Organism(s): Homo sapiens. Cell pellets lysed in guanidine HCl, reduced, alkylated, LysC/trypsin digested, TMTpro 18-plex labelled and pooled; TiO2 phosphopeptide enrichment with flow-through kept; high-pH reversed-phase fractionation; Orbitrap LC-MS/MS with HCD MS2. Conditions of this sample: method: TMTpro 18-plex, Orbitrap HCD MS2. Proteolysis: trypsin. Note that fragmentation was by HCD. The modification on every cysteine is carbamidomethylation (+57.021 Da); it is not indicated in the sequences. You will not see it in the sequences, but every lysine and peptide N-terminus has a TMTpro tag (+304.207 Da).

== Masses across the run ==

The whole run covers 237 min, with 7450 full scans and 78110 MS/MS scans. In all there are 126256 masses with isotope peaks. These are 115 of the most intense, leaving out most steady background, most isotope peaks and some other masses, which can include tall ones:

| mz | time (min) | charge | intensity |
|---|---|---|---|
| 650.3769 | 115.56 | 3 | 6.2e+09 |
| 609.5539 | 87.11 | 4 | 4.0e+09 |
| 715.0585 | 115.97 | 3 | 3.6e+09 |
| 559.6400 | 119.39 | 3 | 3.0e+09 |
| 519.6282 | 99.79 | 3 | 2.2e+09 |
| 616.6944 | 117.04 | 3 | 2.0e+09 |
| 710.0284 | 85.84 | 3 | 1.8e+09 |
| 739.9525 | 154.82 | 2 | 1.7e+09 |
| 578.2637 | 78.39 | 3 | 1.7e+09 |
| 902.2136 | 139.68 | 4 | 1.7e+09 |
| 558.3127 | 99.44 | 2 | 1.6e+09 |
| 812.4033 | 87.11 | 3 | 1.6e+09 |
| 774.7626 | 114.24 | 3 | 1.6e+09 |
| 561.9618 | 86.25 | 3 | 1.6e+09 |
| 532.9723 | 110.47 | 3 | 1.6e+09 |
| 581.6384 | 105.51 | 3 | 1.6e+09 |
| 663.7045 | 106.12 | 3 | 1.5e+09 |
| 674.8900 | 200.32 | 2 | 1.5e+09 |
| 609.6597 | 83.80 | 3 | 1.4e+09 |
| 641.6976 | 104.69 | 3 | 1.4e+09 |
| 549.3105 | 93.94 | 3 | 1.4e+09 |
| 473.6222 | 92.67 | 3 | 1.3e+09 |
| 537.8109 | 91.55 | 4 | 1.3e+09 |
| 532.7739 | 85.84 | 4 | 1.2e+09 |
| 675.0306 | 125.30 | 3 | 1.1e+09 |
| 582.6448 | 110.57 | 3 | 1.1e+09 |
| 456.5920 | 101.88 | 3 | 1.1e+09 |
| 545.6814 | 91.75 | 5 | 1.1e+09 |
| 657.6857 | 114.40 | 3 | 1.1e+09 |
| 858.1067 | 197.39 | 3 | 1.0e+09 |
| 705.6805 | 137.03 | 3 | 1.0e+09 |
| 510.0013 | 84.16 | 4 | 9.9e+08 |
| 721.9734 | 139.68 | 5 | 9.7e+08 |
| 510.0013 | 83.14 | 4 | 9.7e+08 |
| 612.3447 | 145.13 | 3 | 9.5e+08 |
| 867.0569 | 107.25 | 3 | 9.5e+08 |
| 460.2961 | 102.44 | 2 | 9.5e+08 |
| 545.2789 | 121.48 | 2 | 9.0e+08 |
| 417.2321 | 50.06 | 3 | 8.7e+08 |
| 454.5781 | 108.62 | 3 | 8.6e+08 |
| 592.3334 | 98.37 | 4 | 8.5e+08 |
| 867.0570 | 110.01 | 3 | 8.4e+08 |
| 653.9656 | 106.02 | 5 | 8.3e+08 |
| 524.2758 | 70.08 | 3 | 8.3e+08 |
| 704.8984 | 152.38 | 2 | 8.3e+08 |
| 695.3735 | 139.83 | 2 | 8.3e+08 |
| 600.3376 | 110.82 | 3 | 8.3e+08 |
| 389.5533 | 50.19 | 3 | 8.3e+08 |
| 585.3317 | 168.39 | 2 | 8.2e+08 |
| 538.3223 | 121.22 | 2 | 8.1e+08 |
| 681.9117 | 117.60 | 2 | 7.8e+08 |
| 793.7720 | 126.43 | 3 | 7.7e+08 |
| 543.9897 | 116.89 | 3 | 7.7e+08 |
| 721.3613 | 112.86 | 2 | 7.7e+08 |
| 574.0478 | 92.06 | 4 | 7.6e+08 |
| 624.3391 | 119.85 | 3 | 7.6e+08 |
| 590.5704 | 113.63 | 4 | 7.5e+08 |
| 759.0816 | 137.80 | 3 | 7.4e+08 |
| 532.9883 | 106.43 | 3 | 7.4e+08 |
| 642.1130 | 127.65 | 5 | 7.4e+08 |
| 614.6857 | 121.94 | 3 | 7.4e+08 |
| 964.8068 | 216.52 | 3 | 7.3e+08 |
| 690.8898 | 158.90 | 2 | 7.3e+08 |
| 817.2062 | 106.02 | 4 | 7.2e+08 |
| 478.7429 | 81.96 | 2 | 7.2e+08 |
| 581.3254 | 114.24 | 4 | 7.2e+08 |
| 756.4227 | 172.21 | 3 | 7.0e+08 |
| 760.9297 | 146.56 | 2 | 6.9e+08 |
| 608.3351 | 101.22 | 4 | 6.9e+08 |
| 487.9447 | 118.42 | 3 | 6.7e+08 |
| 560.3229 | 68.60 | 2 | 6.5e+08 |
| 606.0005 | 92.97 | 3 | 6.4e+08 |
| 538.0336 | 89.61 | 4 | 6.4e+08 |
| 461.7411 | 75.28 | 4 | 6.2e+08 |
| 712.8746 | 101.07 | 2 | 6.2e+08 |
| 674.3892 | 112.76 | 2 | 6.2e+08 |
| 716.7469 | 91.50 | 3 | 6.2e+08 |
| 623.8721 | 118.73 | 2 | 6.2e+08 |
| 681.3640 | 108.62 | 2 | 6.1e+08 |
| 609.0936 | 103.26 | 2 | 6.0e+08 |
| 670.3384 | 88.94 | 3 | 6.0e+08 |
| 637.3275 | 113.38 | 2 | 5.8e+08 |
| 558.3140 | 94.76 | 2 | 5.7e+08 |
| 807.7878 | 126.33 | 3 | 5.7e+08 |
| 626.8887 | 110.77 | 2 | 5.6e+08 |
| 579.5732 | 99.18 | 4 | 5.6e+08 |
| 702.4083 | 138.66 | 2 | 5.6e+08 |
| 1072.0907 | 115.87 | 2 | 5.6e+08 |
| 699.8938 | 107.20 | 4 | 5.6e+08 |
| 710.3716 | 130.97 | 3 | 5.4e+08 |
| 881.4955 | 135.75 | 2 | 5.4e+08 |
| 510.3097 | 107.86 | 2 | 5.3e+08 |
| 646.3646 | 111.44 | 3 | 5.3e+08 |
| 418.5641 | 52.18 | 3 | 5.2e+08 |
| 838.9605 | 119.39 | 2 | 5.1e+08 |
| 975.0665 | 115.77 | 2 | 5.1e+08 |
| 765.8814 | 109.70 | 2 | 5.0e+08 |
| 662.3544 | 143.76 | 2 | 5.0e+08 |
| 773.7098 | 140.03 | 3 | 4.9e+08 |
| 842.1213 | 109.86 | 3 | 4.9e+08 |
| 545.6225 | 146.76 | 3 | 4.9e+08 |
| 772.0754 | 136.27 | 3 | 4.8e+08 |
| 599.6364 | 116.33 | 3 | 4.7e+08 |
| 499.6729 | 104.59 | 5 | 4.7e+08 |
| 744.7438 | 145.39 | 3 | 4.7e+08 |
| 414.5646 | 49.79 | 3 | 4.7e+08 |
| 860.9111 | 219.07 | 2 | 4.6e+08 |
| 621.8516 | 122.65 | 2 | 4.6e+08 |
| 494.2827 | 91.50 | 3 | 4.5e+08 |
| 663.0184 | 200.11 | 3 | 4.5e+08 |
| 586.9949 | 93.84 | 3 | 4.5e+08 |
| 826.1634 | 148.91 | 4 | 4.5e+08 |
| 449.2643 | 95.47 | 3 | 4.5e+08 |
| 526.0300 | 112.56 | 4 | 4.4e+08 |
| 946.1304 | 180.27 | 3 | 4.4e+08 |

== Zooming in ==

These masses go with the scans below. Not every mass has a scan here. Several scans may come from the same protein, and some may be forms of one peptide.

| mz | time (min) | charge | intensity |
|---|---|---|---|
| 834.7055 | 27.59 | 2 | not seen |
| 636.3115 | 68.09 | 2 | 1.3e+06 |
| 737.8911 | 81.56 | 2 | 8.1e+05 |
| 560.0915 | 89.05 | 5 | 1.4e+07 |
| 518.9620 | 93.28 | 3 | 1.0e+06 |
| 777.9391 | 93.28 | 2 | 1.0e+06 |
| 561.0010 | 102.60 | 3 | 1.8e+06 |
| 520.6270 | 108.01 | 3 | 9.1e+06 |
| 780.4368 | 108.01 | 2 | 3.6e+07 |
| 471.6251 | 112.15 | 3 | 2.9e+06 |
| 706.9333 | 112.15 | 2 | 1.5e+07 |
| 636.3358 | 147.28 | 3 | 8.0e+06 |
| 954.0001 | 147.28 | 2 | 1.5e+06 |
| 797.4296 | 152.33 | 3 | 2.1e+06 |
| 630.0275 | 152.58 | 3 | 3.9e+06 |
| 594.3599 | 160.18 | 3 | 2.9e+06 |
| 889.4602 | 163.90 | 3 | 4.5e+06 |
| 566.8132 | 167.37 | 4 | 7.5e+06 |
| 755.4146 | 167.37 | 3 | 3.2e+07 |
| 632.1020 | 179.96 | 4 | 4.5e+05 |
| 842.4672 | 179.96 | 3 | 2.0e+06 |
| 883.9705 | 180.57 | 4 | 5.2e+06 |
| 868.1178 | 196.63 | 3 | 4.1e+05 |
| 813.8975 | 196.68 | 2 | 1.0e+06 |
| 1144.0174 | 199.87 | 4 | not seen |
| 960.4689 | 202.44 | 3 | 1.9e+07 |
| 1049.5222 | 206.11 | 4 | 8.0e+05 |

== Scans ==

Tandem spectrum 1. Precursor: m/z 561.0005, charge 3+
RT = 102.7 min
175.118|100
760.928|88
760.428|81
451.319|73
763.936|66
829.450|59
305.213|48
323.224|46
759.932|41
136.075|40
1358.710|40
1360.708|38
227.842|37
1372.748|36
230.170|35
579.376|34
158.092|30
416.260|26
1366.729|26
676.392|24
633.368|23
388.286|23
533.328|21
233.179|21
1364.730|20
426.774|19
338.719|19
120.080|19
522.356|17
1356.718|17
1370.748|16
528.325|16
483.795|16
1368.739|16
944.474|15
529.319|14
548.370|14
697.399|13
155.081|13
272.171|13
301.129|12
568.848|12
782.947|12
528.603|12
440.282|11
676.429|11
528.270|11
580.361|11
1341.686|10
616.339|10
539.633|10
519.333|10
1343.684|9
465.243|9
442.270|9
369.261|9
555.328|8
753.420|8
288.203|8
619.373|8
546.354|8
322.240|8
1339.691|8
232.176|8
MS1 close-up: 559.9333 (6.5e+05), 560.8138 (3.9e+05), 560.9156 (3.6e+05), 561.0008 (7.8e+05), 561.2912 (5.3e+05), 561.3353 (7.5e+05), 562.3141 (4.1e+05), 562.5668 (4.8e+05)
Annotated peaks:
175.118 y1+ +R
288.203 y2+ +L
416.260 y3+ +Q
616.339 y5+ +AE
829.450 y7+ +NV
944.474 y8+ +D
369.261 b1++ +K
426.774 b2++ +D
483.795 b3++ +N
533.328 b4++ +V
568.848 b5++ +A
633.368 b6++ +E
697.399 b7++ +Q
158.092 y1-NH3+
555.328 precursor-NH3+++
305.213 whole tag
Top candidate: KDNVAEQLR, probability 99%
Source protein: Prostaglandin reductase 2 (PTGR2, Q8N8N7)

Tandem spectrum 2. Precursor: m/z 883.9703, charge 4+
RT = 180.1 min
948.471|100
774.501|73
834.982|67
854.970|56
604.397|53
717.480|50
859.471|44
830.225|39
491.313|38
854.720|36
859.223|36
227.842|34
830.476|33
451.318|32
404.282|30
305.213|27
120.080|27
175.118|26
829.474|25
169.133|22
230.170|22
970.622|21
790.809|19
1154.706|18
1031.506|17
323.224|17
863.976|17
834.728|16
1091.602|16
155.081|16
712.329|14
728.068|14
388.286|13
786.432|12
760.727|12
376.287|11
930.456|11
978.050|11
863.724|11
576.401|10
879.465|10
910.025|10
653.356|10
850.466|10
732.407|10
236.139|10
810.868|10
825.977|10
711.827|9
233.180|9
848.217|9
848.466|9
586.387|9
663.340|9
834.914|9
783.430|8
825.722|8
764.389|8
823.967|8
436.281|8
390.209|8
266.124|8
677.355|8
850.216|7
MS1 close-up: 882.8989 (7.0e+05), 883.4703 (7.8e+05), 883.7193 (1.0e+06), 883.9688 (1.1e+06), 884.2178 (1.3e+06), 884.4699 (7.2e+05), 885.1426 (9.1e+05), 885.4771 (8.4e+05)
Annotated peaks: -
Top candidate: unassigned

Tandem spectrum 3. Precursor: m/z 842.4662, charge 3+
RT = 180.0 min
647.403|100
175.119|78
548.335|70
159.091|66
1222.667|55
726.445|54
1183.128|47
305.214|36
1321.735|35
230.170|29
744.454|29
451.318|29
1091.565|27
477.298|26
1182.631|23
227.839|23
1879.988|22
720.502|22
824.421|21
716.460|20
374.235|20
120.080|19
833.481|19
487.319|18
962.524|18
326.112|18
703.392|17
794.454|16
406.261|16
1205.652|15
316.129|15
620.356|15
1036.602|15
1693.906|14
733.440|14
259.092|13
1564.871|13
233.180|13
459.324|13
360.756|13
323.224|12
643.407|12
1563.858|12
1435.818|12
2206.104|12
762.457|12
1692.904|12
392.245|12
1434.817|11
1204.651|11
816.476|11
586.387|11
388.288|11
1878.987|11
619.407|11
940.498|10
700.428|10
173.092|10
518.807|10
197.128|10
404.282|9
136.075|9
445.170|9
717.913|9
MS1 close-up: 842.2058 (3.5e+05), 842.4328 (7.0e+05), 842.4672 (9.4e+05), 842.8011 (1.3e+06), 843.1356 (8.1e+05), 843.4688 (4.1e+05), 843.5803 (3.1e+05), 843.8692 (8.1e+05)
Annotated peaks:
175.119 y1+ +R
720.502 y3+ +KL
360.756 y3++
1036.602 y6+ +SND
518.807 y6++
1222.667 y8+ +GE
1321.735 y9+ +V
1434.817 y10+ +I
717.913 y10++
1563.858 y11+ +E
1692.904 y12+ +E
1878.987 y13+ +W
406.261 b1+ +T
477.298 b2+ +A
548.335 b3+ +A
647.403 b4+ +V
833.481 b5+ +W
962.524 b6+ +E
1091.565 b7+ +E
1204.651 b8+ +I
1205.652 y8-NH3+
619.407 a4+
259.092 internal-EE
316.129 internal-WE
445.170 internal-WEE
159.091 immonium W
305.214 whole tag
1435.818 y10+ 13C
1564.871 y11+ 13C
1693.906 y12+ 13C
1879.988 y13+ 13C
Top candidate: TAAVWEEIVGESNDKLR, probability 99%
Source protein: Isoform B of Nucleoporin SEH1 (SEH1L, Q96EE3-1) (or a close relative)

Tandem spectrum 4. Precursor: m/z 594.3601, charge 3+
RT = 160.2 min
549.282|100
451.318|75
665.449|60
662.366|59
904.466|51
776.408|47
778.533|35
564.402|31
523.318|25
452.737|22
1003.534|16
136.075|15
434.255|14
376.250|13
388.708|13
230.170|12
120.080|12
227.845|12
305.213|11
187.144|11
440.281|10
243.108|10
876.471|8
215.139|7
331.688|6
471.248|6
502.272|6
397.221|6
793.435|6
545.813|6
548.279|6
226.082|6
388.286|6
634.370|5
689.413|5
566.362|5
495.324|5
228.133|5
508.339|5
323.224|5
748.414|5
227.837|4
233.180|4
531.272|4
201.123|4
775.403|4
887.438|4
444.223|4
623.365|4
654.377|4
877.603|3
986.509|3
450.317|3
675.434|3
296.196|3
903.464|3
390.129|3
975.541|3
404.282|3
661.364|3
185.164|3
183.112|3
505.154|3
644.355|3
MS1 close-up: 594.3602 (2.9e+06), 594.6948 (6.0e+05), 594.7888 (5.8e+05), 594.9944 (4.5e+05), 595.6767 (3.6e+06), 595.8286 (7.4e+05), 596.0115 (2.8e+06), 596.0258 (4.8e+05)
Annotated peaks:
451.318 y1+ +K
564.402 y2+ +I
665.449 y3+ +T
778.533 y4+ +I
877.603 y5+ +V
434.255 b1+ +E
549.282 b2+ +D
662.366 b3+ +L
776.408 b4+ +N
904.466 b5+ +Q
1003.534 b6+ +V
531.272 b2-H2O+
644.355 b3-H2O+
887.438 b5-NH3+
986.509 b6-NH3+
634.370 a3+
748.414 a4+
876.471 a5+
975.541 a6+
187.144 internal-IT-CO
215.139 internal-IT
228.133 internal-LN
243.108 internal-NQ
305.213 whole tag
Top candidate: EDLNQVITIK, probability 99%
Source protein: Golgin subfamily B member 1 (GOLGB1, Q14789)

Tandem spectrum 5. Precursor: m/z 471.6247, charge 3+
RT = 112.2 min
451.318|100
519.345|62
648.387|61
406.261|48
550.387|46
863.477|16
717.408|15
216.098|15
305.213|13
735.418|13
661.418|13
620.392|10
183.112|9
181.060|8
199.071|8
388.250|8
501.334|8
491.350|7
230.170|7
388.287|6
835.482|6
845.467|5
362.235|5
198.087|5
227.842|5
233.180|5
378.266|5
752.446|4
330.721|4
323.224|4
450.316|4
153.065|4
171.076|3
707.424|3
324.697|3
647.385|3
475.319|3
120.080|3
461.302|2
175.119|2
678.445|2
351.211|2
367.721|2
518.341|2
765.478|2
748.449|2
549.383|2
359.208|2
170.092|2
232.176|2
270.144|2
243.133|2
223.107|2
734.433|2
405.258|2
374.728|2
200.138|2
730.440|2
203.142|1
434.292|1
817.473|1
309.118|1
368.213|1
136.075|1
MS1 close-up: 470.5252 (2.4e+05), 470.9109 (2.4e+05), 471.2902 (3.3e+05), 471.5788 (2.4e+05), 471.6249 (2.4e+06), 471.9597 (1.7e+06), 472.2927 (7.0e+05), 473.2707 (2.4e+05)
Annotated peaks:
451.318 y1+ +K
550.387 y2+ +V
678.445 y3+ +Q
765.478 y4+ +S
406.261 b1+ +T
519.345 b2+ +L
648.387 b3+ +E
735.418 b4+ +S
863.477 b5+ +Q
434.292 y1-NH3+
661.418 y3-NH3+
748.449 y4-NH3+
374.728 y4-NH3++
501.334 b2-H2O+
717.408 b4-H2O+
845.467 b5-H2O+
378.266 a1+
491.350 a2+
620.392 a3+
707.424 a4+
835.482 a5+
198.087 internal-SQ-H2O
216.098 internal-SQ
243.133 internal-LE
305.213 whole tag
Top candidate: TLESQVK, probability 99%
Source protein: Testis-expressed basic protein 1 (TSBP1, Q5SRN2) (or a close relative)

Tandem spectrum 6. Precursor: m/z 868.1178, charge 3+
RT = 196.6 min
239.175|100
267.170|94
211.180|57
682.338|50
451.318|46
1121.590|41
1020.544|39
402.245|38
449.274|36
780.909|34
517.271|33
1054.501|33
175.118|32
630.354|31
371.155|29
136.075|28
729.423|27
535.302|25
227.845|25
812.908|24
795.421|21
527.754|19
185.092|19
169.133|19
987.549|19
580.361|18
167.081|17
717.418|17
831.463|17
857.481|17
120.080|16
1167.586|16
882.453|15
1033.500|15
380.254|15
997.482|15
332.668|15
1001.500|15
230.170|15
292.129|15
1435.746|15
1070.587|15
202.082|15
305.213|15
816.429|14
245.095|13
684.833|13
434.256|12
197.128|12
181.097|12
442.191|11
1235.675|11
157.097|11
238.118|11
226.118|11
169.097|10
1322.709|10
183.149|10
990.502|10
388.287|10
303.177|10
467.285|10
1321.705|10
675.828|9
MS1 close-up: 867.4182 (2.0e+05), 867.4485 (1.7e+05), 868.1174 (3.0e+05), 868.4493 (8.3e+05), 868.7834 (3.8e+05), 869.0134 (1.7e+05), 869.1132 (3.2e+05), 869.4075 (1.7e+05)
Annotated peaks:
175.118 y1+ +R
303.177 y2+ +Q
402.245 y3+ +V
517.271 y4+ +D
630.354 y5+ +L
729.423 y6+ +V
857.481 y7+ +Q
1020.544 y8+ +Y
1121.590 y9+ +T
1321.705 y11+ +SL
1435.746 y12+ +N
434.256 b1+ +E
535.302 b2+ +T
682.338 b3+ +M[Oxidation]
795.421 b4+ +L
882.453 b5+ +S
997.482 b6+ +D
1054.501 b7+ +G
1167.586 b8+ +L
990.502 b7-CH4SO+
136.075 immonium Y
305.213 whole tag
1322.709 y11+ 13C
Top candidate: ETM[Oxidation]LSDGLNSLTYQVLDVQR, probability 99%
Source protein: Beta-1,4-galactosyltransferase 1 (B4GALT1, P15291)

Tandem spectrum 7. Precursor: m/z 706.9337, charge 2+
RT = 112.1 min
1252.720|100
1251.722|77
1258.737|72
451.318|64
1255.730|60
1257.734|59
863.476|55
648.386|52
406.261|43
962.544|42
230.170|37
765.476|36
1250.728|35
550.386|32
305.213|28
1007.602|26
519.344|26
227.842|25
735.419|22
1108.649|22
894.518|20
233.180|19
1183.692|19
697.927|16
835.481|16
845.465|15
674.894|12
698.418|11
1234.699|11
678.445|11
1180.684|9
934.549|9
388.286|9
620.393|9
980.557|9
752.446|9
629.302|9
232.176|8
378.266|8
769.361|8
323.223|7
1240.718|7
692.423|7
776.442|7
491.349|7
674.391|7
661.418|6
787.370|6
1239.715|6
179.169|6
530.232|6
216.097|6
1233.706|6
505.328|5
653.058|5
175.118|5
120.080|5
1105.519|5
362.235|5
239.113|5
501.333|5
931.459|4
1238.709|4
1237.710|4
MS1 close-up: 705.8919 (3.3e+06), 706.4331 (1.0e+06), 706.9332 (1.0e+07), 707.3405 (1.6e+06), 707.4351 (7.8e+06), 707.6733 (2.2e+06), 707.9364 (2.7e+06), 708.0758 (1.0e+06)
Same neutral mass as scan 5, in a different charge state and at about the same time. The peaks in common include that scan's b2+, b3+, b4+, b5+, y1+, y2+, y3+ and y4+.
Annotated peaks:
451.318 y1+ +K
550.386 y2+ +V
678.445 y3+ +Q
765.476 y4+ +S
894.518 y5+ +E
1007.602 y6+ +L
406.261 b1+ +T
519.344 b2+ +L
648.386 b3+ +E
735.419 b4+ +S
863.476 b5+ +Q
962.544 b6+ +V
661.418 y3-NH3+
501.333 b2-H2O+
845.465 b5-H2O+
378.266 a1+
491.349 a2+
620.393 a3+
835.481 a5+
934.549 a6+
697.927 precursor-H2O++
698.418 precursor-NH3++
305.213 whole tag
Top candidate: TLESQVK, probability 99%
Source protein: Testis-expressed basic protein 1 (TSBP1, Q5SRN2) (or a close relative)

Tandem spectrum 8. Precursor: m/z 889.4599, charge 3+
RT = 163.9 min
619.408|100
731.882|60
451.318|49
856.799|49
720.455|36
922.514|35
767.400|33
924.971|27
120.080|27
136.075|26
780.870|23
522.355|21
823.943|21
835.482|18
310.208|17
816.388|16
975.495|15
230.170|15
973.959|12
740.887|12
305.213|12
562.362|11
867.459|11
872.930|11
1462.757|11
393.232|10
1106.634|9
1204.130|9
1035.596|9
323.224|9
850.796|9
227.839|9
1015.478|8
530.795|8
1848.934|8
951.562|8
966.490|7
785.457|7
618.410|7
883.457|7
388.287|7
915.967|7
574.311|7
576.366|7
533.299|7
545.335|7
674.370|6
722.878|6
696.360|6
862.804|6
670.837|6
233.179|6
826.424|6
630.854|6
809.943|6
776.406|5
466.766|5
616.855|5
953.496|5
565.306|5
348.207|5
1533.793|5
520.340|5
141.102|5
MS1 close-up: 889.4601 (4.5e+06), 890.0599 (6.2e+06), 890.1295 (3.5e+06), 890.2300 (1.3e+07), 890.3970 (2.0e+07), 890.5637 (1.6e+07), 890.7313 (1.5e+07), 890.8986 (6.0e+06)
Annotated peaks:
451.318 y1+ +K
522.355 y2+ +A
619.408 y3+ +P
310.208 y3++
720.455 y4+ +T
835.482 y5+ +D
922.514 y6+ +S
1035.596 y7+ +L
1106.634 y8+ +A
562.362 b2+ +TR
780.870 b11++
816.388 b12++ +A
872.930 b13++ +L
973.959 b15++ +SD
545.335 b2-NH3+
785.457 b5-H3PO4+
393.232 b5-H3PO4++
466.766 b6-H3PO4++
530.795 b7-H3PO4++
574.311 b8-H3PO4++
630.854 b9-H3PO4++
670.837 b9-H2O++
674.370 b10-H3PO4++
1462.757 b11-H3PO4+
731.882 b11-H3PO4++
1533.793 b12-H3PO4+
767.400 b12-H3PO4++
823.943 b13-H3PO4++
867.459 b14-H3PO4++
1848.934 b15-H3PO4+
924.971 b15-H3PO4++
975.495 b16-H3PO4++
1015.478 b16-H2O++
856.799 precursor-H3PO4+++
883.457 precursor-H2O+++
120.080 immonium F
305.213 whole tag
Top candidate: TRPGS[Phospho]FQSLSDALSDTPAK, probability 99%
Source protein: Spermatogenesis-defective protein 39 homolog (VIPAS39, Q9H9C1)

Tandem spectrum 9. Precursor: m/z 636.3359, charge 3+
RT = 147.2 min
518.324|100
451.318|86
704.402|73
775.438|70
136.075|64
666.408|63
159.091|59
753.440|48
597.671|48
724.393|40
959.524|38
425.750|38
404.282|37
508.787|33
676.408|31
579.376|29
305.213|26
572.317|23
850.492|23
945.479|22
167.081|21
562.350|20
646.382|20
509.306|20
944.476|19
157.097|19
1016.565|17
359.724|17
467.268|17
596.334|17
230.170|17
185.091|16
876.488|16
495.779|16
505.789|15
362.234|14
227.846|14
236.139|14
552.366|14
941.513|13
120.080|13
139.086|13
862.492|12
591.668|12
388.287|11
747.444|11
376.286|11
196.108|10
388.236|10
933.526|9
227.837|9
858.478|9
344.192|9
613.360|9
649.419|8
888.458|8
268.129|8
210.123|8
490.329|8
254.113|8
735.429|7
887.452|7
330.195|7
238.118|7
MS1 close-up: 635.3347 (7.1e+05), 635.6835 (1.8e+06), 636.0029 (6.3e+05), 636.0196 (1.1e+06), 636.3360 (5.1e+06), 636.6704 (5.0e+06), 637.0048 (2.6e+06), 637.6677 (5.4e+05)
Annotated peaks:
451.318 y1+ +K
579.376 y2+ +Q
666.408 y3+ +S
753.440 y4+ +S
850.492 y5+ +P
425.750 y5++
404.282 b1+ +V
518.324 b2+ +N
704.402 b3+ +W
775.438 b4+ +A
876.488 b5+ +T
562.350 y2-NH3+
735.429 y4-H2O+
933.526 y6-H3PO4+
467.268 y6-H3PO4++
858.478 b5-H2O+
959.524 b6-H3PO4+
376.286 a1+
490.329 a2+
676.408 a3+
747.444 a4+
157.097 internal-PS-CO
167.081 internal-PS-H2O
185.091 internal-PS
159.091 immonium W
305.213 whole tag
Top candidate: VNWATT[Phospho]PSSQK, probability 99%
Source protein: Cytotoxic granule associated RNA binding protein TIA1 (TIA1, P31483) (or a close relative)

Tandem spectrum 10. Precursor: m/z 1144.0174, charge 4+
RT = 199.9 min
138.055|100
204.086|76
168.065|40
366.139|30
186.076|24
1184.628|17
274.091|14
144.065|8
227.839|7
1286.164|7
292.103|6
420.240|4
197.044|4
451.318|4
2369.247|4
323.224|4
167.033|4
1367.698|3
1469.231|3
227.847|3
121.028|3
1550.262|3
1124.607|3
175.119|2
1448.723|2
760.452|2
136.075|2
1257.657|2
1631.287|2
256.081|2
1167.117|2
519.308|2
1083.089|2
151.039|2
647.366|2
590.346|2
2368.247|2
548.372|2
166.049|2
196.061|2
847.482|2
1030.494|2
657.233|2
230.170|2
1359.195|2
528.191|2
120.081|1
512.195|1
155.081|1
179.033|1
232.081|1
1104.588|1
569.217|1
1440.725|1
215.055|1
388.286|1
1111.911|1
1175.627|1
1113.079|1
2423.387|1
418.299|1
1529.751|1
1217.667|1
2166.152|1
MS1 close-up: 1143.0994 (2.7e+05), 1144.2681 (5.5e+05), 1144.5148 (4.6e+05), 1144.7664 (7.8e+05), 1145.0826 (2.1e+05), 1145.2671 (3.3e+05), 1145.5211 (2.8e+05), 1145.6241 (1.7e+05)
Annotated peaks:
175.119 y1+ +R
420.240 b1+ +D
519.308 b2+ +V
590.346 b3+ +A
647.366 b4+ +G
760.452 b5+ +L
847.482 b6+ +S
1104.588 b8+ +QE
1217.667 b9+ +L
138.055 HexNAc fragment
144.065 HexNAc fragment
168.065 HexNAc-2H2O
186.076 HexNAc-H2O
204.086 HexNAc
274.091 NeuAc-H2O
292.103 NeuAc
366.139 HexHexNAc
528.191 Hex2HexNAc
657.233 HexHexNAcNeuAc
1083.089 Y0++
1184.628 Y1++
1286.164 Y2++
2368.247 Y1+
2369.247 Y1+ 13C
Top candidate: DVAGLSQELLNTSASLSR, glycosylated (about 2408 Da of glycan, composition uncertain), probability 90%
Source protein: Laminin subunit alpha-1 (LAMA1, P25391)

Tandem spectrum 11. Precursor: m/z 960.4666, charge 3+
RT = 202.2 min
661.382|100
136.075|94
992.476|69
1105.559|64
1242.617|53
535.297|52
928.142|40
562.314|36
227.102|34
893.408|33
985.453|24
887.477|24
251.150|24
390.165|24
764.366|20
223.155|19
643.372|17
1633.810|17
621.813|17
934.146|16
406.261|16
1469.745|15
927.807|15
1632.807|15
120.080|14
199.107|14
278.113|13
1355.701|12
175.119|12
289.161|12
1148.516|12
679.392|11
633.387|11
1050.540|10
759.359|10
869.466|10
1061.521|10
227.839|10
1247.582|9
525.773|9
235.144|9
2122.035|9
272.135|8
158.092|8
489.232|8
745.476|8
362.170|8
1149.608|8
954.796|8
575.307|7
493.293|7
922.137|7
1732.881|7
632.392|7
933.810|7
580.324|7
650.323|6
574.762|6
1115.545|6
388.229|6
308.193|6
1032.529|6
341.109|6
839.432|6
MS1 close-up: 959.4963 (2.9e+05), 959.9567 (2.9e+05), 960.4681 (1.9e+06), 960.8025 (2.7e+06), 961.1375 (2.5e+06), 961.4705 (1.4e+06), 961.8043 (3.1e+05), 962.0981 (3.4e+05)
Annotated peaks:
175.119 y1+ +R
289.161 y3+ +GG
388.229 y4+ +V
535.297 y5+ +F
650.323 y6+ +D
764.366 y7+ +N
893.408 y8+ +E
992.476 y9+ +V
1105.559 y10+ +L
1242.617 y11+ +H
621.813 y11++
1355.701 y12+ +L
1469.745 y13+ +N
1632.807 y14+ +Y
406.261 b1+ +T
493.293 b2+ +S
759.359 b4+ +S[Phospho]V
985.453 b6+ +PE
1148.516 b7+ +Y
1247.582 b8+ +V
1115.545 b16++
158.092 y1-NH3+
272.135 y3-NH3+
562.314 b3-H3PO4+
661.382 b4-H3PO4+
887.477 b6-H3PO4+
1050.540 b7-H3PO4+
1149.608 b8-H3PO4+
927.807 precursor-H3PO4+++
954.796 precursor-NH3+++
199.107 internal-PE-CO
223.155 internal-LH-CO
227.102 internal-PE
251.150 internal-LH
278.113 internal-YN
362.170 internal-DFV
390.165 internal-PEY
489.232 internal-VPEY
120.080 immonium F
136.075 immonium Y
928.142 precursor-H3PO4+++ 13C
1633.810 y14+ 13C
Top candidate: TSS[Phospho]VPEYVYNLHLVENDFVGGR, probability 98%
Source protein: Plakophilin-2 (PKP2, Q99959)

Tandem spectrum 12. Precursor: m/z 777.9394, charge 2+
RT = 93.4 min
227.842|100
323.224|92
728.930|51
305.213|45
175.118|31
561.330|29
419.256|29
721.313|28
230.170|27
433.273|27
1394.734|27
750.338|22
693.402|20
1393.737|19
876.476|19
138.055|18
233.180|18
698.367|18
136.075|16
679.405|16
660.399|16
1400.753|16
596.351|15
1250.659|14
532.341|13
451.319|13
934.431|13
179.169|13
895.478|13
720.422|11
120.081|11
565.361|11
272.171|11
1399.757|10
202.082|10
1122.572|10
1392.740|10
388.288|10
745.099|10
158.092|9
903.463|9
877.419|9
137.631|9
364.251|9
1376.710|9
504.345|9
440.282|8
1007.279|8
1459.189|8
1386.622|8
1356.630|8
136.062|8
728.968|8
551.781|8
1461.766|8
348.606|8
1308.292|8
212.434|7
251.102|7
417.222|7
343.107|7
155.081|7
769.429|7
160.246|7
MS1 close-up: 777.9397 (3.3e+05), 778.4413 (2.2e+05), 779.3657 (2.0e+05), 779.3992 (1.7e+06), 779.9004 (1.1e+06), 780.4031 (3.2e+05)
Annotated peaks:
451.319 y1+ +K
565.361 y2+ +N
679.405 y3+ +N
895.478 y5+ +TD
419.256 b1+ +N
532.341 b2+ +I
660.399 b3+ +Q
876.476 b5+ +TD
504.345 a2+
769.429 precursor-NH3++
305.213 whole tag
Top candidate: NIQTDNNK, probability 90%
Source protein: Plakophilin-2 (PKP2, Q99959)

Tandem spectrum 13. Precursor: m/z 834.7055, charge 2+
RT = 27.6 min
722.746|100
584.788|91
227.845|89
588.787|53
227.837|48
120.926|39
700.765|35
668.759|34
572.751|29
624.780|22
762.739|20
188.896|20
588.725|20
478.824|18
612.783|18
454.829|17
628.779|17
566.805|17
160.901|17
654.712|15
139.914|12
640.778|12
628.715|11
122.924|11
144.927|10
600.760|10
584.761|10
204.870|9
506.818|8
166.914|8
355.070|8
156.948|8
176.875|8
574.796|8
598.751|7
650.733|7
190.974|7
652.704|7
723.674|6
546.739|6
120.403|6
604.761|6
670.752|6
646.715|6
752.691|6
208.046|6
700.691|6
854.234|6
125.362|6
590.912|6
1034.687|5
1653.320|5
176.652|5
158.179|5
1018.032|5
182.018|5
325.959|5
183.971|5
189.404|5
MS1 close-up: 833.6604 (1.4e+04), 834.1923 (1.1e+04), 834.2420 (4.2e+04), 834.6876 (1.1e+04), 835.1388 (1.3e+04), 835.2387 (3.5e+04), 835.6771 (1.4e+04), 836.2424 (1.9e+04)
Annotated peaks: -
Top candidate: no confident match

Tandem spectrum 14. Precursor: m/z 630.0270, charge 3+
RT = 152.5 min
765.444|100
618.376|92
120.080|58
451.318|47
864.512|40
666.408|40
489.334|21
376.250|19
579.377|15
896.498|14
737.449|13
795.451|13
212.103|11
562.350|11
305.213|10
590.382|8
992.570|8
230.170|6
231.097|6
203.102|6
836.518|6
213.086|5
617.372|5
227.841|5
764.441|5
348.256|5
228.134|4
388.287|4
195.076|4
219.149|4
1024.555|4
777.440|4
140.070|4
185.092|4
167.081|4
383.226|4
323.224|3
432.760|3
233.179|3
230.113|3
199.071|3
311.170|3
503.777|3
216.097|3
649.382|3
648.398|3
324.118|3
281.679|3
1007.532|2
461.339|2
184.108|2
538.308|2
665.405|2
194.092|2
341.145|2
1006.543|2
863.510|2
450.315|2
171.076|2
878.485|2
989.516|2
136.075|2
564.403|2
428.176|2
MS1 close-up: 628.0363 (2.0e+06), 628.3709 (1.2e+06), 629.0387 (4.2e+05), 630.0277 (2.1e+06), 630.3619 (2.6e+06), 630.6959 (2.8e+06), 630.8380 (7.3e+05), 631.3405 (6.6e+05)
Annotated peaks:
451.318 y1+ +K
579.377 y2+ +Q
666.408 y3+ +S
795.451 y4+ +E
896.498 y5+ +T
1024.555 y6+ +Q
376.250 b1+ +A
489.334 b2+ +L
618.376 b3+ +E
765.444 b4+ +F
864.512 b5+ +V
992.570 b6+ +Q
562.350 y2-NH3+
281.679 y2-NH3++
648.398 y3-H2O+
649.382 y3-NH3+
777.440 y4-H2O+
878.485 y5-H2O+
1006.543 y6-H2O+
1007.532 y6-NH3+
503.777 y6-H2O++
348.256 a1+
461.339 a2+
590.382 a3+
737.449 a4+
836.518 a5+
203.102 internal-TE-CO
212.103 internal-QT-H2O
213.086 internal-TE-H2O
216.097 internal-SQ
228.134 internal-VQ
230.113 internal-QT
231.097 internal-TE
120.080 immonium F
305.213 whole tag
Top candidate: ALEFVQTESQK, probability 99%
Source protein: Golgin subfamily B member 1 (GOLGB1, Q14789)

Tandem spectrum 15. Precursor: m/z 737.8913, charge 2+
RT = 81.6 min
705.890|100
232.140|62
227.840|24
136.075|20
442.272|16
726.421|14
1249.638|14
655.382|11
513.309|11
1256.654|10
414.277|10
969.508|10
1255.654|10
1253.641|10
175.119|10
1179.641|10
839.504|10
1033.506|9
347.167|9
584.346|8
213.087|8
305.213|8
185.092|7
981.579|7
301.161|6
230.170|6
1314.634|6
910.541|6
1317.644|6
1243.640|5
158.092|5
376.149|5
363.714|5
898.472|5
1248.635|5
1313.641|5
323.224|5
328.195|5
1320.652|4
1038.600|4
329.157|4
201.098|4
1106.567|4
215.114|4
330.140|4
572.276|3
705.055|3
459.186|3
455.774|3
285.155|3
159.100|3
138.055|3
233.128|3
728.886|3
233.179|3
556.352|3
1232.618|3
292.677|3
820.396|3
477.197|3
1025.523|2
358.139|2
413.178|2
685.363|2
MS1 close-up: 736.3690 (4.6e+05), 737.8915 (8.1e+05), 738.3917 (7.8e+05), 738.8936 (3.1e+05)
Annotated peaks:
175.119 y1+ +R
232.140 y2+ +G
347.167 y3+ +N[Deamidated]
820.396 y8+
1033.506 y11+ +AAA
442.272 b1+ +H
513.309 b2+ +A
584.346 b3+ +A
655.382 b4+ +A
726.421 b5+ +A
839.504 b6+ +L
910.541 b7+ +A
455.774 b7++
981.579 b8+ +A
1243.640 b10+ +M[Oxidation]N[Deamidated]
158.092 y1-NH3+
215.114 y2-NH3+
329.157 y3-H2O+
330.140 y3-NH3+
572.276 y6-CH4SO+
685.363 y7-CH4SO+
898.472 y10-CH4SO+
969.508 y11-CH4SO+
1179.641 b10-CH4SO+
414.277 a1+
556.352 a3+
705.890 precursor-CH4SO++
728.886 precursor-H2O++
285.155 internal-AAAA
305.213 whole tag
Top candidate: HAAAALAAM[Oxidation]N[Deamidated]GR, probability 99%
Source protein: Cytotoxic granule associated RNA binding protein TIA1 (TIA1, P31483)

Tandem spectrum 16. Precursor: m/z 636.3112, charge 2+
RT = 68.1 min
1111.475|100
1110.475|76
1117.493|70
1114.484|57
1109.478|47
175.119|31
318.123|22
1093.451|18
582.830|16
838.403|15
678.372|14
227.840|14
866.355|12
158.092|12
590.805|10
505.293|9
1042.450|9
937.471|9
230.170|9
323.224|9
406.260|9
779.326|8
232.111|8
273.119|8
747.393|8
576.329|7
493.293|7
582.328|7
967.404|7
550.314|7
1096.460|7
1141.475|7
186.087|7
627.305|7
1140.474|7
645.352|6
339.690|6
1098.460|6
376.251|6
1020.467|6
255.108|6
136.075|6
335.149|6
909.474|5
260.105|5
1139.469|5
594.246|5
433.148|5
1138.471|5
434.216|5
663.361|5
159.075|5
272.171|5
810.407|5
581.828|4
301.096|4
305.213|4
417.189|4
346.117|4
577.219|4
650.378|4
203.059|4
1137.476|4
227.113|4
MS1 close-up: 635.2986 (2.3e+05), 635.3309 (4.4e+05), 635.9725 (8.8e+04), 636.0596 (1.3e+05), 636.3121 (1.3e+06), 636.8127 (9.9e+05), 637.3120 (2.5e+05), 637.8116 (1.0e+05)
Annotated peaks:
175.119 y1+ +R
335.149 y2+ +C
434.216 y3+ +V
594.246 y4+ +C
779.326 y6+ +GQ
866.355 y7+ +S
406.260 b1+ +T
493.293 b2+ +S
550.314 b3+ +G
678.372 b4+ +Q
838.403 b5+ +C
937.471 b6+ +V
158.092 y1-NH3+
318.123 y2-NH3+
417.189 y3-NH3+
577.219 y4-NH3+
650.378 a4+
810.407 a5+
909.474 a6+
627.305 precursor-H2O++
255.108 internal-SGQ-H2O
273.119 internal-SGQ
346.117 internal-GQC
433.148 internal-SGQC
305.213 whole tag
Top candidate: TSGQCVCR, probability 99%
Source protein: Laminin subunit alpha-1 (LAMA1, P25391)

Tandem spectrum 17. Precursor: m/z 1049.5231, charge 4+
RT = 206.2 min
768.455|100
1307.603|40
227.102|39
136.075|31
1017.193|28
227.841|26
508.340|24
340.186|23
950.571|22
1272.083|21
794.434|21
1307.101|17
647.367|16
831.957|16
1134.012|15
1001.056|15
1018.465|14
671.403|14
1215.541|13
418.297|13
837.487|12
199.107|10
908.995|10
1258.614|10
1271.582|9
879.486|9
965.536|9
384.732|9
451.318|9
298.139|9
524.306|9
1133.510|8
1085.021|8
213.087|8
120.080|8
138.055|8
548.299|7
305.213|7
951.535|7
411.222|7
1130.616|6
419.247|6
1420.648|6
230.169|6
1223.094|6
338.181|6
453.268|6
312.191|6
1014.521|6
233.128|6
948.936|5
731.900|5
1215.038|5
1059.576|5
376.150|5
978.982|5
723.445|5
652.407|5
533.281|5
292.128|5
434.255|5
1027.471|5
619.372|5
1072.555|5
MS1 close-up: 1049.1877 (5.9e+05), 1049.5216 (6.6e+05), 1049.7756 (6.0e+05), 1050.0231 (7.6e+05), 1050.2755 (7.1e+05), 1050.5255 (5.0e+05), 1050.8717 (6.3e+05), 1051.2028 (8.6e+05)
Annotated peaks:
451.318 y1+ +K
508.340 y2+ +G
671.403 y3+ +Y
768.455 y4+ +P
384.732 y4++
1059.576 y6+ +YQ
1130.616 y7+ +A
965.536 y14++
434.255 b1+ +E
548.299 b2+ +N
647.367 b3+ +V
794.434 b4+ +F
1027.471 b15++
1133.510 b17++ +PD
1215.038 b18++ +Y
1271.582 b19++ +I
1307.101 b20++ +A
879.486 y5-NH3+
1018.465 b15-H2O++
619.372 a3+
199.107 internal-PE-CO
213.087 internal-PD
227.102 internal-PE
292.128 internal-YQ
298.139 internal-APE
340.186 internal-PEI
376.150 internal-PDY
411.222 internal-IAPE
453.268 internal-PEII
524.306 internal-PEIIA
120.080 immonium F
136.075 immonium Y
305.213 whole tag
1134.012 b17++ 13C
1215.541 b18++ 13C
1272.083 b19++ 13C
1307.603 b20++ 13C
Top candidate: ENVFPGTTTRTFCGT[Phospho]PDYIAPEIIAYQPYGK, probability 35%; ENVFPGT[Phospho]TTRTFCGTPDYIAPEIIAYQPYGK, probability 20%; ENVFPGTT[Phospho]TRTFCGTPDYIAPEIIAYQPYGK, probability 15%; ENVFPGTTT[Phospho]RTFCGTPDYIAPEIIAYQPYGK, probability 10%
Positional isomers that this scan does not fully resolve.
Source protein: Protein kinase C gamma type (PRKCG, P05129)

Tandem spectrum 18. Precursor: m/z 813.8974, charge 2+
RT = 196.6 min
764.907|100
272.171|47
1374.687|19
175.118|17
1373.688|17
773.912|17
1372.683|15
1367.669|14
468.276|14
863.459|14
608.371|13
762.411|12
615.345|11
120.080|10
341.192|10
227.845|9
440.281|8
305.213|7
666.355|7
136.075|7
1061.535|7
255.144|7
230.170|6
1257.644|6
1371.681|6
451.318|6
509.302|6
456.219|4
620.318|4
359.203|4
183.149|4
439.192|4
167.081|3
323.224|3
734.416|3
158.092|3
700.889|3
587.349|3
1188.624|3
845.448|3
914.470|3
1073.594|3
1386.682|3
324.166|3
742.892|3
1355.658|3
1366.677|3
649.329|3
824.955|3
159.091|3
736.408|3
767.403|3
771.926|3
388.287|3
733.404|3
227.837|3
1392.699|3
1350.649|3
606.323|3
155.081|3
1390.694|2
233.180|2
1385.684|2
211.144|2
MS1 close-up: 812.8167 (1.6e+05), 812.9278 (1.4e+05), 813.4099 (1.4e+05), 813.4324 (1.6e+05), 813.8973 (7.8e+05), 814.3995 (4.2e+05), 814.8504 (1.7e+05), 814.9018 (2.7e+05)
Annotated peaks:
175.118 y1+ +R
272.171 y2+ +P
468.276 b1+ +Y
615.345 b2+ +F
762.411 b3+ +F
863.459 b4+ +T
1073.594 b6+ +PL
1188.624 b7+ +D
158.092 y1-NH3+
255.144 y2-NH3+
341.192 y3-H3PO4+
456.219 y4-H3PO4+
666.355 y6-H3PO4+
767.403 y7-H3PO4+
914.470 y8-H3PO4+
1061.535 y9-H3PO4+
845.448 b4-H2O+
1257.644 b8-H3PO4+
440.281 a1+
587.349 a2+
734.416 a3+
764.907 precursor-H3PO4++
183.149 internal-PL-CO
211.144 internal-PL
120.080 immonium F
136.075 immonium Y
305.213 whole tag
Top candidate: YFFTPLDS[Phospho]PR, probability 99%
Source protein: Isoform B of Nucleoporin SEH1 (SEH1L, Q96EE3-1)

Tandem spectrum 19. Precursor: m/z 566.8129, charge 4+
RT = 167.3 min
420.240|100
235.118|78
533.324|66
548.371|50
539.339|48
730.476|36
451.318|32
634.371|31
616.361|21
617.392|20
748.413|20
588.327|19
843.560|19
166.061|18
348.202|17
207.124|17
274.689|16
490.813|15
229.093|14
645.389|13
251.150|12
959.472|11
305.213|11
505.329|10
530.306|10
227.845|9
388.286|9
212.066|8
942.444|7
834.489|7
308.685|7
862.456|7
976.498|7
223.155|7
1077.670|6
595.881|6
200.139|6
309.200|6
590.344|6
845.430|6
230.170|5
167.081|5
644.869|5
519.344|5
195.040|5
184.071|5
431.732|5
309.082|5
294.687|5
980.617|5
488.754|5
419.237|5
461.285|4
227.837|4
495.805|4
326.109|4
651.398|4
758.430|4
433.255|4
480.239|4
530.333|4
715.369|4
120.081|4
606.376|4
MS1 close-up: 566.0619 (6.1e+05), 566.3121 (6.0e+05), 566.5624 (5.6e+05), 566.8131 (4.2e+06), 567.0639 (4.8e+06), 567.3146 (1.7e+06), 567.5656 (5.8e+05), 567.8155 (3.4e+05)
Annotated peaks:
451.318 y1+ +K
548.371 y2+ +P
274.689 y2++
715.369 y3+ +S[Phospho]
588.327 y7++
644.869 y8++ +I
420.240 b1+ +D
533.324 b2+ +L
634.371 b3+ +T
748.413 b4+ +N
862.456 b5+ +N
976.498 b6+ +N
617.392 y3-H3PO4+
309.200 y3-H3PO4++
730.476 y4-H3PO4+
843.560 y5-H3PO4+
980.617 y6-H3PO4+
490.813 y6-H3PO4++
1077.670 y7-H3PO4+
539.339 y7-H3PO4++
595.881 y8-H3PO4++
616.361 b3-H2O+
845.430 b5-NH3+
959.472 b6-NH3+
505.329 a2+
606.376 a3+
207.124 internal-PH-CO
223.155 internal-HL-CO
229.093 internal-NN
235.118 internal-PH
251.150 internal-HL
348.202 internal-IPH
461.285 internal-IPHL
305.213 whole tag
Top candidate: DLTNNNIPHLLS[Phospho]PK, probability 99%
Source protein: Cyclin-dependent kinase-like 5 (CDKL5, O76039)

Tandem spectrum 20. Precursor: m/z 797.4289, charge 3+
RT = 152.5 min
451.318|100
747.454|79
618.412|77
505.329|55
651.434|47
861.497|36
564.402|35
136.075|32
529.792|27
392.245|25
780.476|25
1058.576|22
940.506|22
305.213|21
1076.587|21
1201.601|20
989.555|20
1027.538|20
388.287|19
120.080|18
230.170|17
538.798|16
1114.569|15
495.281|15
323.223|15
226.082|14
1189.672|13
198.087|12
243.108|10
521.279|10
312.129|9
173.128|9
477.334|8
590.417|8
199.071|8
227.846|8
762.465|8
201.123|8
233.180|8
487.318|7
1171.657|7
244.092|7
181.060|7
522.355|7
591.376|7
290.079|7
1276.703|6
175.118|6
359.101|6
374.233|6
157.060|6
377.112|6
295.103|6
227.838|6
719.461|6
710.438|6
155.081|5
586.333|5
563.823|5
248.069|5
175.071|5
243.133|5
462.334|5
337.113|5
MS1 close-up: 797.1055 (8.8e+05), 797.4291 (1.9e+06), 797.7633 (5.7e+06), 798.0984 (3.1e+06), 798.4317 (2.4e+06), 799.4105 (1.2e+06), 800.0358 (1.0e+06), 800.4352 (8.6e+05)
Annotated peaks:
451.318 y1+ +K
564.402 y2+ +L
651.434 y3+ +S
780.476 y4+ +E
940.506 y5+ +C
1027.538 y6+ +S
1114.569 y7+ +S
1201.601 y8+ +S
392.245 b1+ +S
505.329 b2+ +L
618.412 b3+ +L
747.454 b4+ +E
861.497 b5+ +N
989.555 b6+ +Q
1076.587 b7+ +S
1189.672 b8+ +L
1276.703 b9+ +S
762.465 y4-H2O+
487.318 b2-H2O+
1058.576 b7-H2O+
1171.657 b8-H2O+
477.334 a2+
590.417 a3+
719.461 a4+
157.060 internal-SS-H2O
173.128 internal-SL-CO
175.071 internal-SS
201.123 internal-SL
226.082 internal-EN-H2O
243.108 internal-NQ
243.133 internal-LE
244.092 internal-EN
248.069 internal-SC
290.079 internal-CE
359.101 internal-SCE-H2O
377.112 internal-SCE
305.213 whole tag
Top candidate: SLLENQSLSSSCESLK, probability 99%
Source protein: Golgin subfamily B member 1 (GOLGB1, Q14789)

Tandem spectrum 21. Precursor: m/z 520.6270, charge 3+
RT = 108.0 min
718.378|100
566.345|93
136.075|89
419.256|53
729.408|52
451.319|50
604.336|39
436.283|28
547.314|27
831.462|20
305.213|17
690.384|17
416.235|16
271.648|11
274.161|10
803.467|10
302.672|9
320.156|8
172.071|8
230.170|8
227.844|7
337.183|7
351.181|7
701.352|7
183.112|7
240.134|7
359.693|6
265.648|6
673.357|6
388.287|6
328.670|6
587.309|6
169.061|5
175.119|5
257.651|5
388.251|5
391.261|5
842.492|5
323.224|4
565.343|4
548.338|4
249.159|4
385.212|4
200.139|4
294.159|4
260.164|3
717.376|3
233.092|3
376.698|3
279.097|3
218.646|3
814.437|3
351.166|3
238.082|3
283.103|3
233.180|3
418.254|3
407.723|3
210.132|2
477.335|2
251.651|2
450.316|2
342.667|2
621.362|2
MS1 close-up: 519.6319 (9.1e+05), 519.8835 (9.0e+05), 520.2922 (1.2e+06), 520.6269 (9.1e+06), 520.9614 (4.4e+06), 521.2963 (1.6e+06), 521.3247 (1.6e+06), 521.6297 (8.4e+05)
Annotated peaks:
451.319 y1+ +K
566.345 y2+ +D
729.408 y3+ +Y
842.492 y4+ +L
419.256 b1+ +N
547.314 b2+ +Q
604.336 b3+ +G
718.378 b4+ +N
831.462 b5+ +L
548.338 y2-H2O+
587.309 b3-NH3+
701.352 b4-NH3+
814.437 b5-NH3+
391.261 a1+
690.384 a4+
803.467 a5+
172.071 internal-GN
279.097 internal-YD
136.075 immonium Y
305.213 whole tag
Top candidate: NQGNLYDK, probability 99%
Source protein: Dolichyl-diphosphooligosaccharide--protein glycosyltransferase subunit STT3B (STT3B, Q8TCJ2)

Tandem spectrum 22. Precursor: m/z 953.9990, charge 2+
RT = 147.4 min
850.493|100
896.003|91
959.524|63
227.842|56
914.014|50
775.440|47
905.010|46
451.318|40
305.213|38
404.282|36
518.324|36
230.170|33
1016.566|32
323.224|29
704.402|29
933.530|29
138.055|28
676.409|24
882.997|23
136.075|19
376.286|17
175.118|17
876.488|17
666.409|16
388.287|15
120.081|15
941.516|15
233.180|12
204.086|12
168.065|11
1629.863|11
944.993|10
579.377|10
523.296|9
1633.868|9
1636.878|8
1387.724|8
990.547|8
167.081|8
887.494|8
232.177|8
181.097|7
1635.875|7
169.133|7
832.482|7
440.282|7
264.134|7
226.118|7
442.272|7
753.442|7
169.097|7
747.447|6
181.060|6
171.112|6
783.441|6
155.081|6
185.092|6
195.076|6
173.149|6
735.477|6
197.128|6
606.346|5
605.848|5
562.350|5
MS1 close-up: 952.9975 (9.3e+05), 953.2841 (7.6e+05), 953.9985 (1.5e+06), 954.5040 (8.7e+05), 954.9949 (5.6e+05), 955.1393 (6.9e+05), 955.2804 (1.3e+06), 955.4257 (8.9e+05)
The same neutral mass as scan 9, at another charge and at about the same time. The peaks in common include that scan's b3+, b4+, b5+, y1+, y2+, y3+, y4+ and y5+.
Annotated peaks:
451.318 y1+ +K
579.377 y2+ +Q
666.409 y3+ +S
753.442 y4+ +S
850.493 y5+ +P
404.282 b1+ +V
518.324 b2+ +N
704.402 b3+ +W
775.440 b4+ +A
876.488 b5+ +T
562.350 y2-NH3+
832.482 y5-H2O+
933.530 y6-H3PO4+
959.524 b6-H3PO4+
376.286 a1+
676.409 a3+
747.447 a4+
905.010 precursor-H3PO4++
944.993 precursor-H2O++
167.081 internal-PS-H2O
185.092 internal-PS
305.213 whole tag
Top candidate: VNWATT[Phospho]PSSQK, probability 99%
Source protein: Cytotoxic granule associated RNA binding protein TIA1 (TIA1, P31483) (or a close relative)

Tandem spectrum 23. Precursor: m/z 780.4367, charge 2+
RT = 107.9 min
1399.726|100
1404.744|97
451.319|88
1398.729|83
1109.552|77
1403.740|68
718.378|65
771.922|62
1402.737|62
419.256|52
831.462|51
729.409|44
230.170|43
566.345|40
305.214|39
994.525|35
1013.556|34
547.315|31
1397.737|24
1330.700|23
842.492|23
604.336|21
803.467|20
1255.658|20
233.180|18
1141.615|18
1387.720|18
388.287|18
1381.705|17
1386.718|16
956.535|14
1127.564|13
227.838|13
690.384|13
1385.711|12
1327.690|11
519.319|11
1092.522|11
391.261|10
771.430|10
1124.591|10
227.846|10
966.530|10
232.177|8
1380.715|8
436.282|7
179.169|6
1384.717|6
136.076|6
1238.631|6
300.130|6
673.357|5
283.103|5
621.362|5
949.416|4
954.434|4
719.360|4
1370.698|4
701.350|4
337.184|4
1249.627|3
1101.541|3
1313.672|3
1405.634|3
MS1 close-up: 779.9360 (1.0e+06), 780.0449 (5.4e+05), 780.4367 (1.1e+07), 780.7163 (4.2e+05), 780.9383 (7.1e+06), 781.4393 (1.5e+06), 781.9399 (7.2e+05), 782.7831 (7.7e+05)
The same neutral mass as scan 21, in a different charge state and at about the same time. The peaks in common include that scan's b2+, b3+, b4+, b5+, y1+, y2+, y3+ and y4+.
Annotated peaks:
451.319 y1+ +K
566.345 y2+ +D
729.409 y3+ +Y
842.492 y4+ +L
956.535 y5+ +N
1013.556 y6+ +G
1141.615 y7+ +Q
419.256 b1+ +N
547.315 b2+ +Q
604.336 b3+ +G
718.378 b4+ +N
831.462 b5+ +L
994.525 b6+ +Y
1109.552 b7+ +D
1124.591 y7-NH3+
701.350 b4-NH3+
1092.522 b7-NH3+
391.261 a1+
519.319 a2+
690.384 a4+
803.467 a5+
966.530 a6+
771.430 precursor-H2O++
771.922 precursor-NH3++
300.130 internal-QGN
136.076 immonium Y
305.214 whole tag
Top candidate: NQGNLYDK, probability 99%
Source protein: Dolichyl-diphosphooligosaccharide--protein glycosyltransferase subunit STT3B (STT3B, Q8TCJ2)

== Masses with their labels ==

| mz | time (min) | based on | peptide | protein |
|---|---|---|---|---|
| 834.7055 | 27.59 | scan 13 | no label | - |
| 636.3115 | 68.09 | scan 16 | TSGQCVCR | LAMA1 |
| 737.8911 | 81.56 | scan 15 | HAAAALAAM[Oxidation]N[Deamidated]GR | TIA1 |
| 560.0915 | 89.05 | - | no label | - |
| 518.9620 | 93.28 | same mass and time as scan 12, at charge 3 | NIQTDNNK | PKP2 |
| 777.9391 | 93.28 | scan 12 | NIQTDNNK | PKP2 |
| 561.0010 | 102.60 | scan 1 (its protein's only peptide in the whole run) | KDNVAEQLR | PTGR2 (rests on one peptide) |
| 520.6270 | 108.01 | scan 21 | NQGNLYDK | STT3B |
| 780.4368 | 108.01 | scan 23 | NQGNLYDK | STT3B |
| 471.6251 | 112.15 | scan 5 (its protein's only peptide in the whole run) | TLESQVK | TSBP1 (or a close relative) (rests on one peptide) |
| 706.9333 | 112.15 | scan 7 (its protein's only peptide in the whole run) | TLESQVK | TSBP1 (or a close relative) (rests on one peptide) |
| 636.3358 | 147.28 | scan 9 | VNWATT[Phospho]PSSQK | TIA1 (or a close relative) |
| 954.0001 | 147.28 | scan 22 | VNWATT[Phospho]PSSQK | TIA1 (or a close relative) |
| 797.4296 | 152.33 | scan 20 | SLLENQSLSSSCESLK | GOLGB1 |
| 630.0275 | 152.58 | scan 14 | ALEFVQTESQK | GOLGB1 |
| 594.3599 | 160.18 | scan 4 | EDLNQVITIK | GOLGB1 |
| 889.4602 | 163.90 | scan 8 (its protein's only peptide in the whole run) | TRPGS[Phospho]FQSLSDALSDTPAK | VIPAS39 (rests on one peptide) |
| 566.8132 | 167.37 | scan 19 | DLTNNNIPHLLS[Phospho]PK | CDKL5 |
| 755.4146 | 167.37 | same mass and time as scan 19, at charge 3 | DLTNNNIPHLLS[Phospho]PK | CDKL5 |
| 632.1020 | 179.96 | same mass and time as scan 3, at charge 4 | TAAVWEEIVGESNDKLR | SEH1L (or a close relative) |
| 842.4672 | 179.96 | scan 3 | TAAVWEEIVGESNDKLR | SEH1L (or a close relative) |
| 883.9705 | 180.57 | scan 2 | no label | - |
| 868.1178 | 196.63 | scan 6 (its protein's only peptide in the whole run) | ETM[Oxidation]LSDGLNSLTYQVLDVQR | B4GALT1 (rests on one peptide) |
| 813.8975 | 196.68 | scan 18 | YFFTPLDS[Phospho]PR | SEH1L |
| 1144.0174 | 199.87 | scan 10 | DVAGLSQELLNTSASLSR carrying about 2408 Da of N-glycan of unsettled composition | LAMA1 |
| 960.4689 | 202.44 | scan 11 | TSS[Phospho]VPEYVYNLHLVENDFVGGR | PKP2 |
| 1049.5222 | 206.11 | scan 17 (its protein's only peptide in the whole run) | ENVFPGTTTRTFCGT[Phospho]PDYIAPEIIAYQPYGK (site uncertain) | PRKCG (rests on one peptide) |

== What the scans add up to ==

- Scans 3 and 18: 2 peptides of Isoform B of Nucleoporin SEH1 (SEH1L, Q96EE3-1). These scans cover residues 82-98 and 358-367 of its 421 residues. 1 of the peptides could also come from a close relative.
- Scans 4, 14 and 20: 3 peptides of Golgin subfamily B member 1 (GOLGB1, Q14789). These scans cover residues 1558-1573, 2044-2054 and 2538-2547 of its 3259 residues.
- Scans 9, 15 and 22: 2 peptides of Cytotoxic granule associated RNA binding protein TIA1 (TIA1, P31483). These scans cover residues 58-69 and 78-88 of its 386 residues. 1 of the peptides could also come from a close relative.
- Scans 10 and 16: 2 peptides of Laminin subunit alpha-1 (LAMA1, P25391). These scans cover residues 1524-1531 and 2028-2045 of its 3075 residues.
- Scans 11 and 12: 2 peptides of Plakophilin-2 (PKP2, Q99959). These scans cover residues 80-101 and 636-643 of its 881 residues.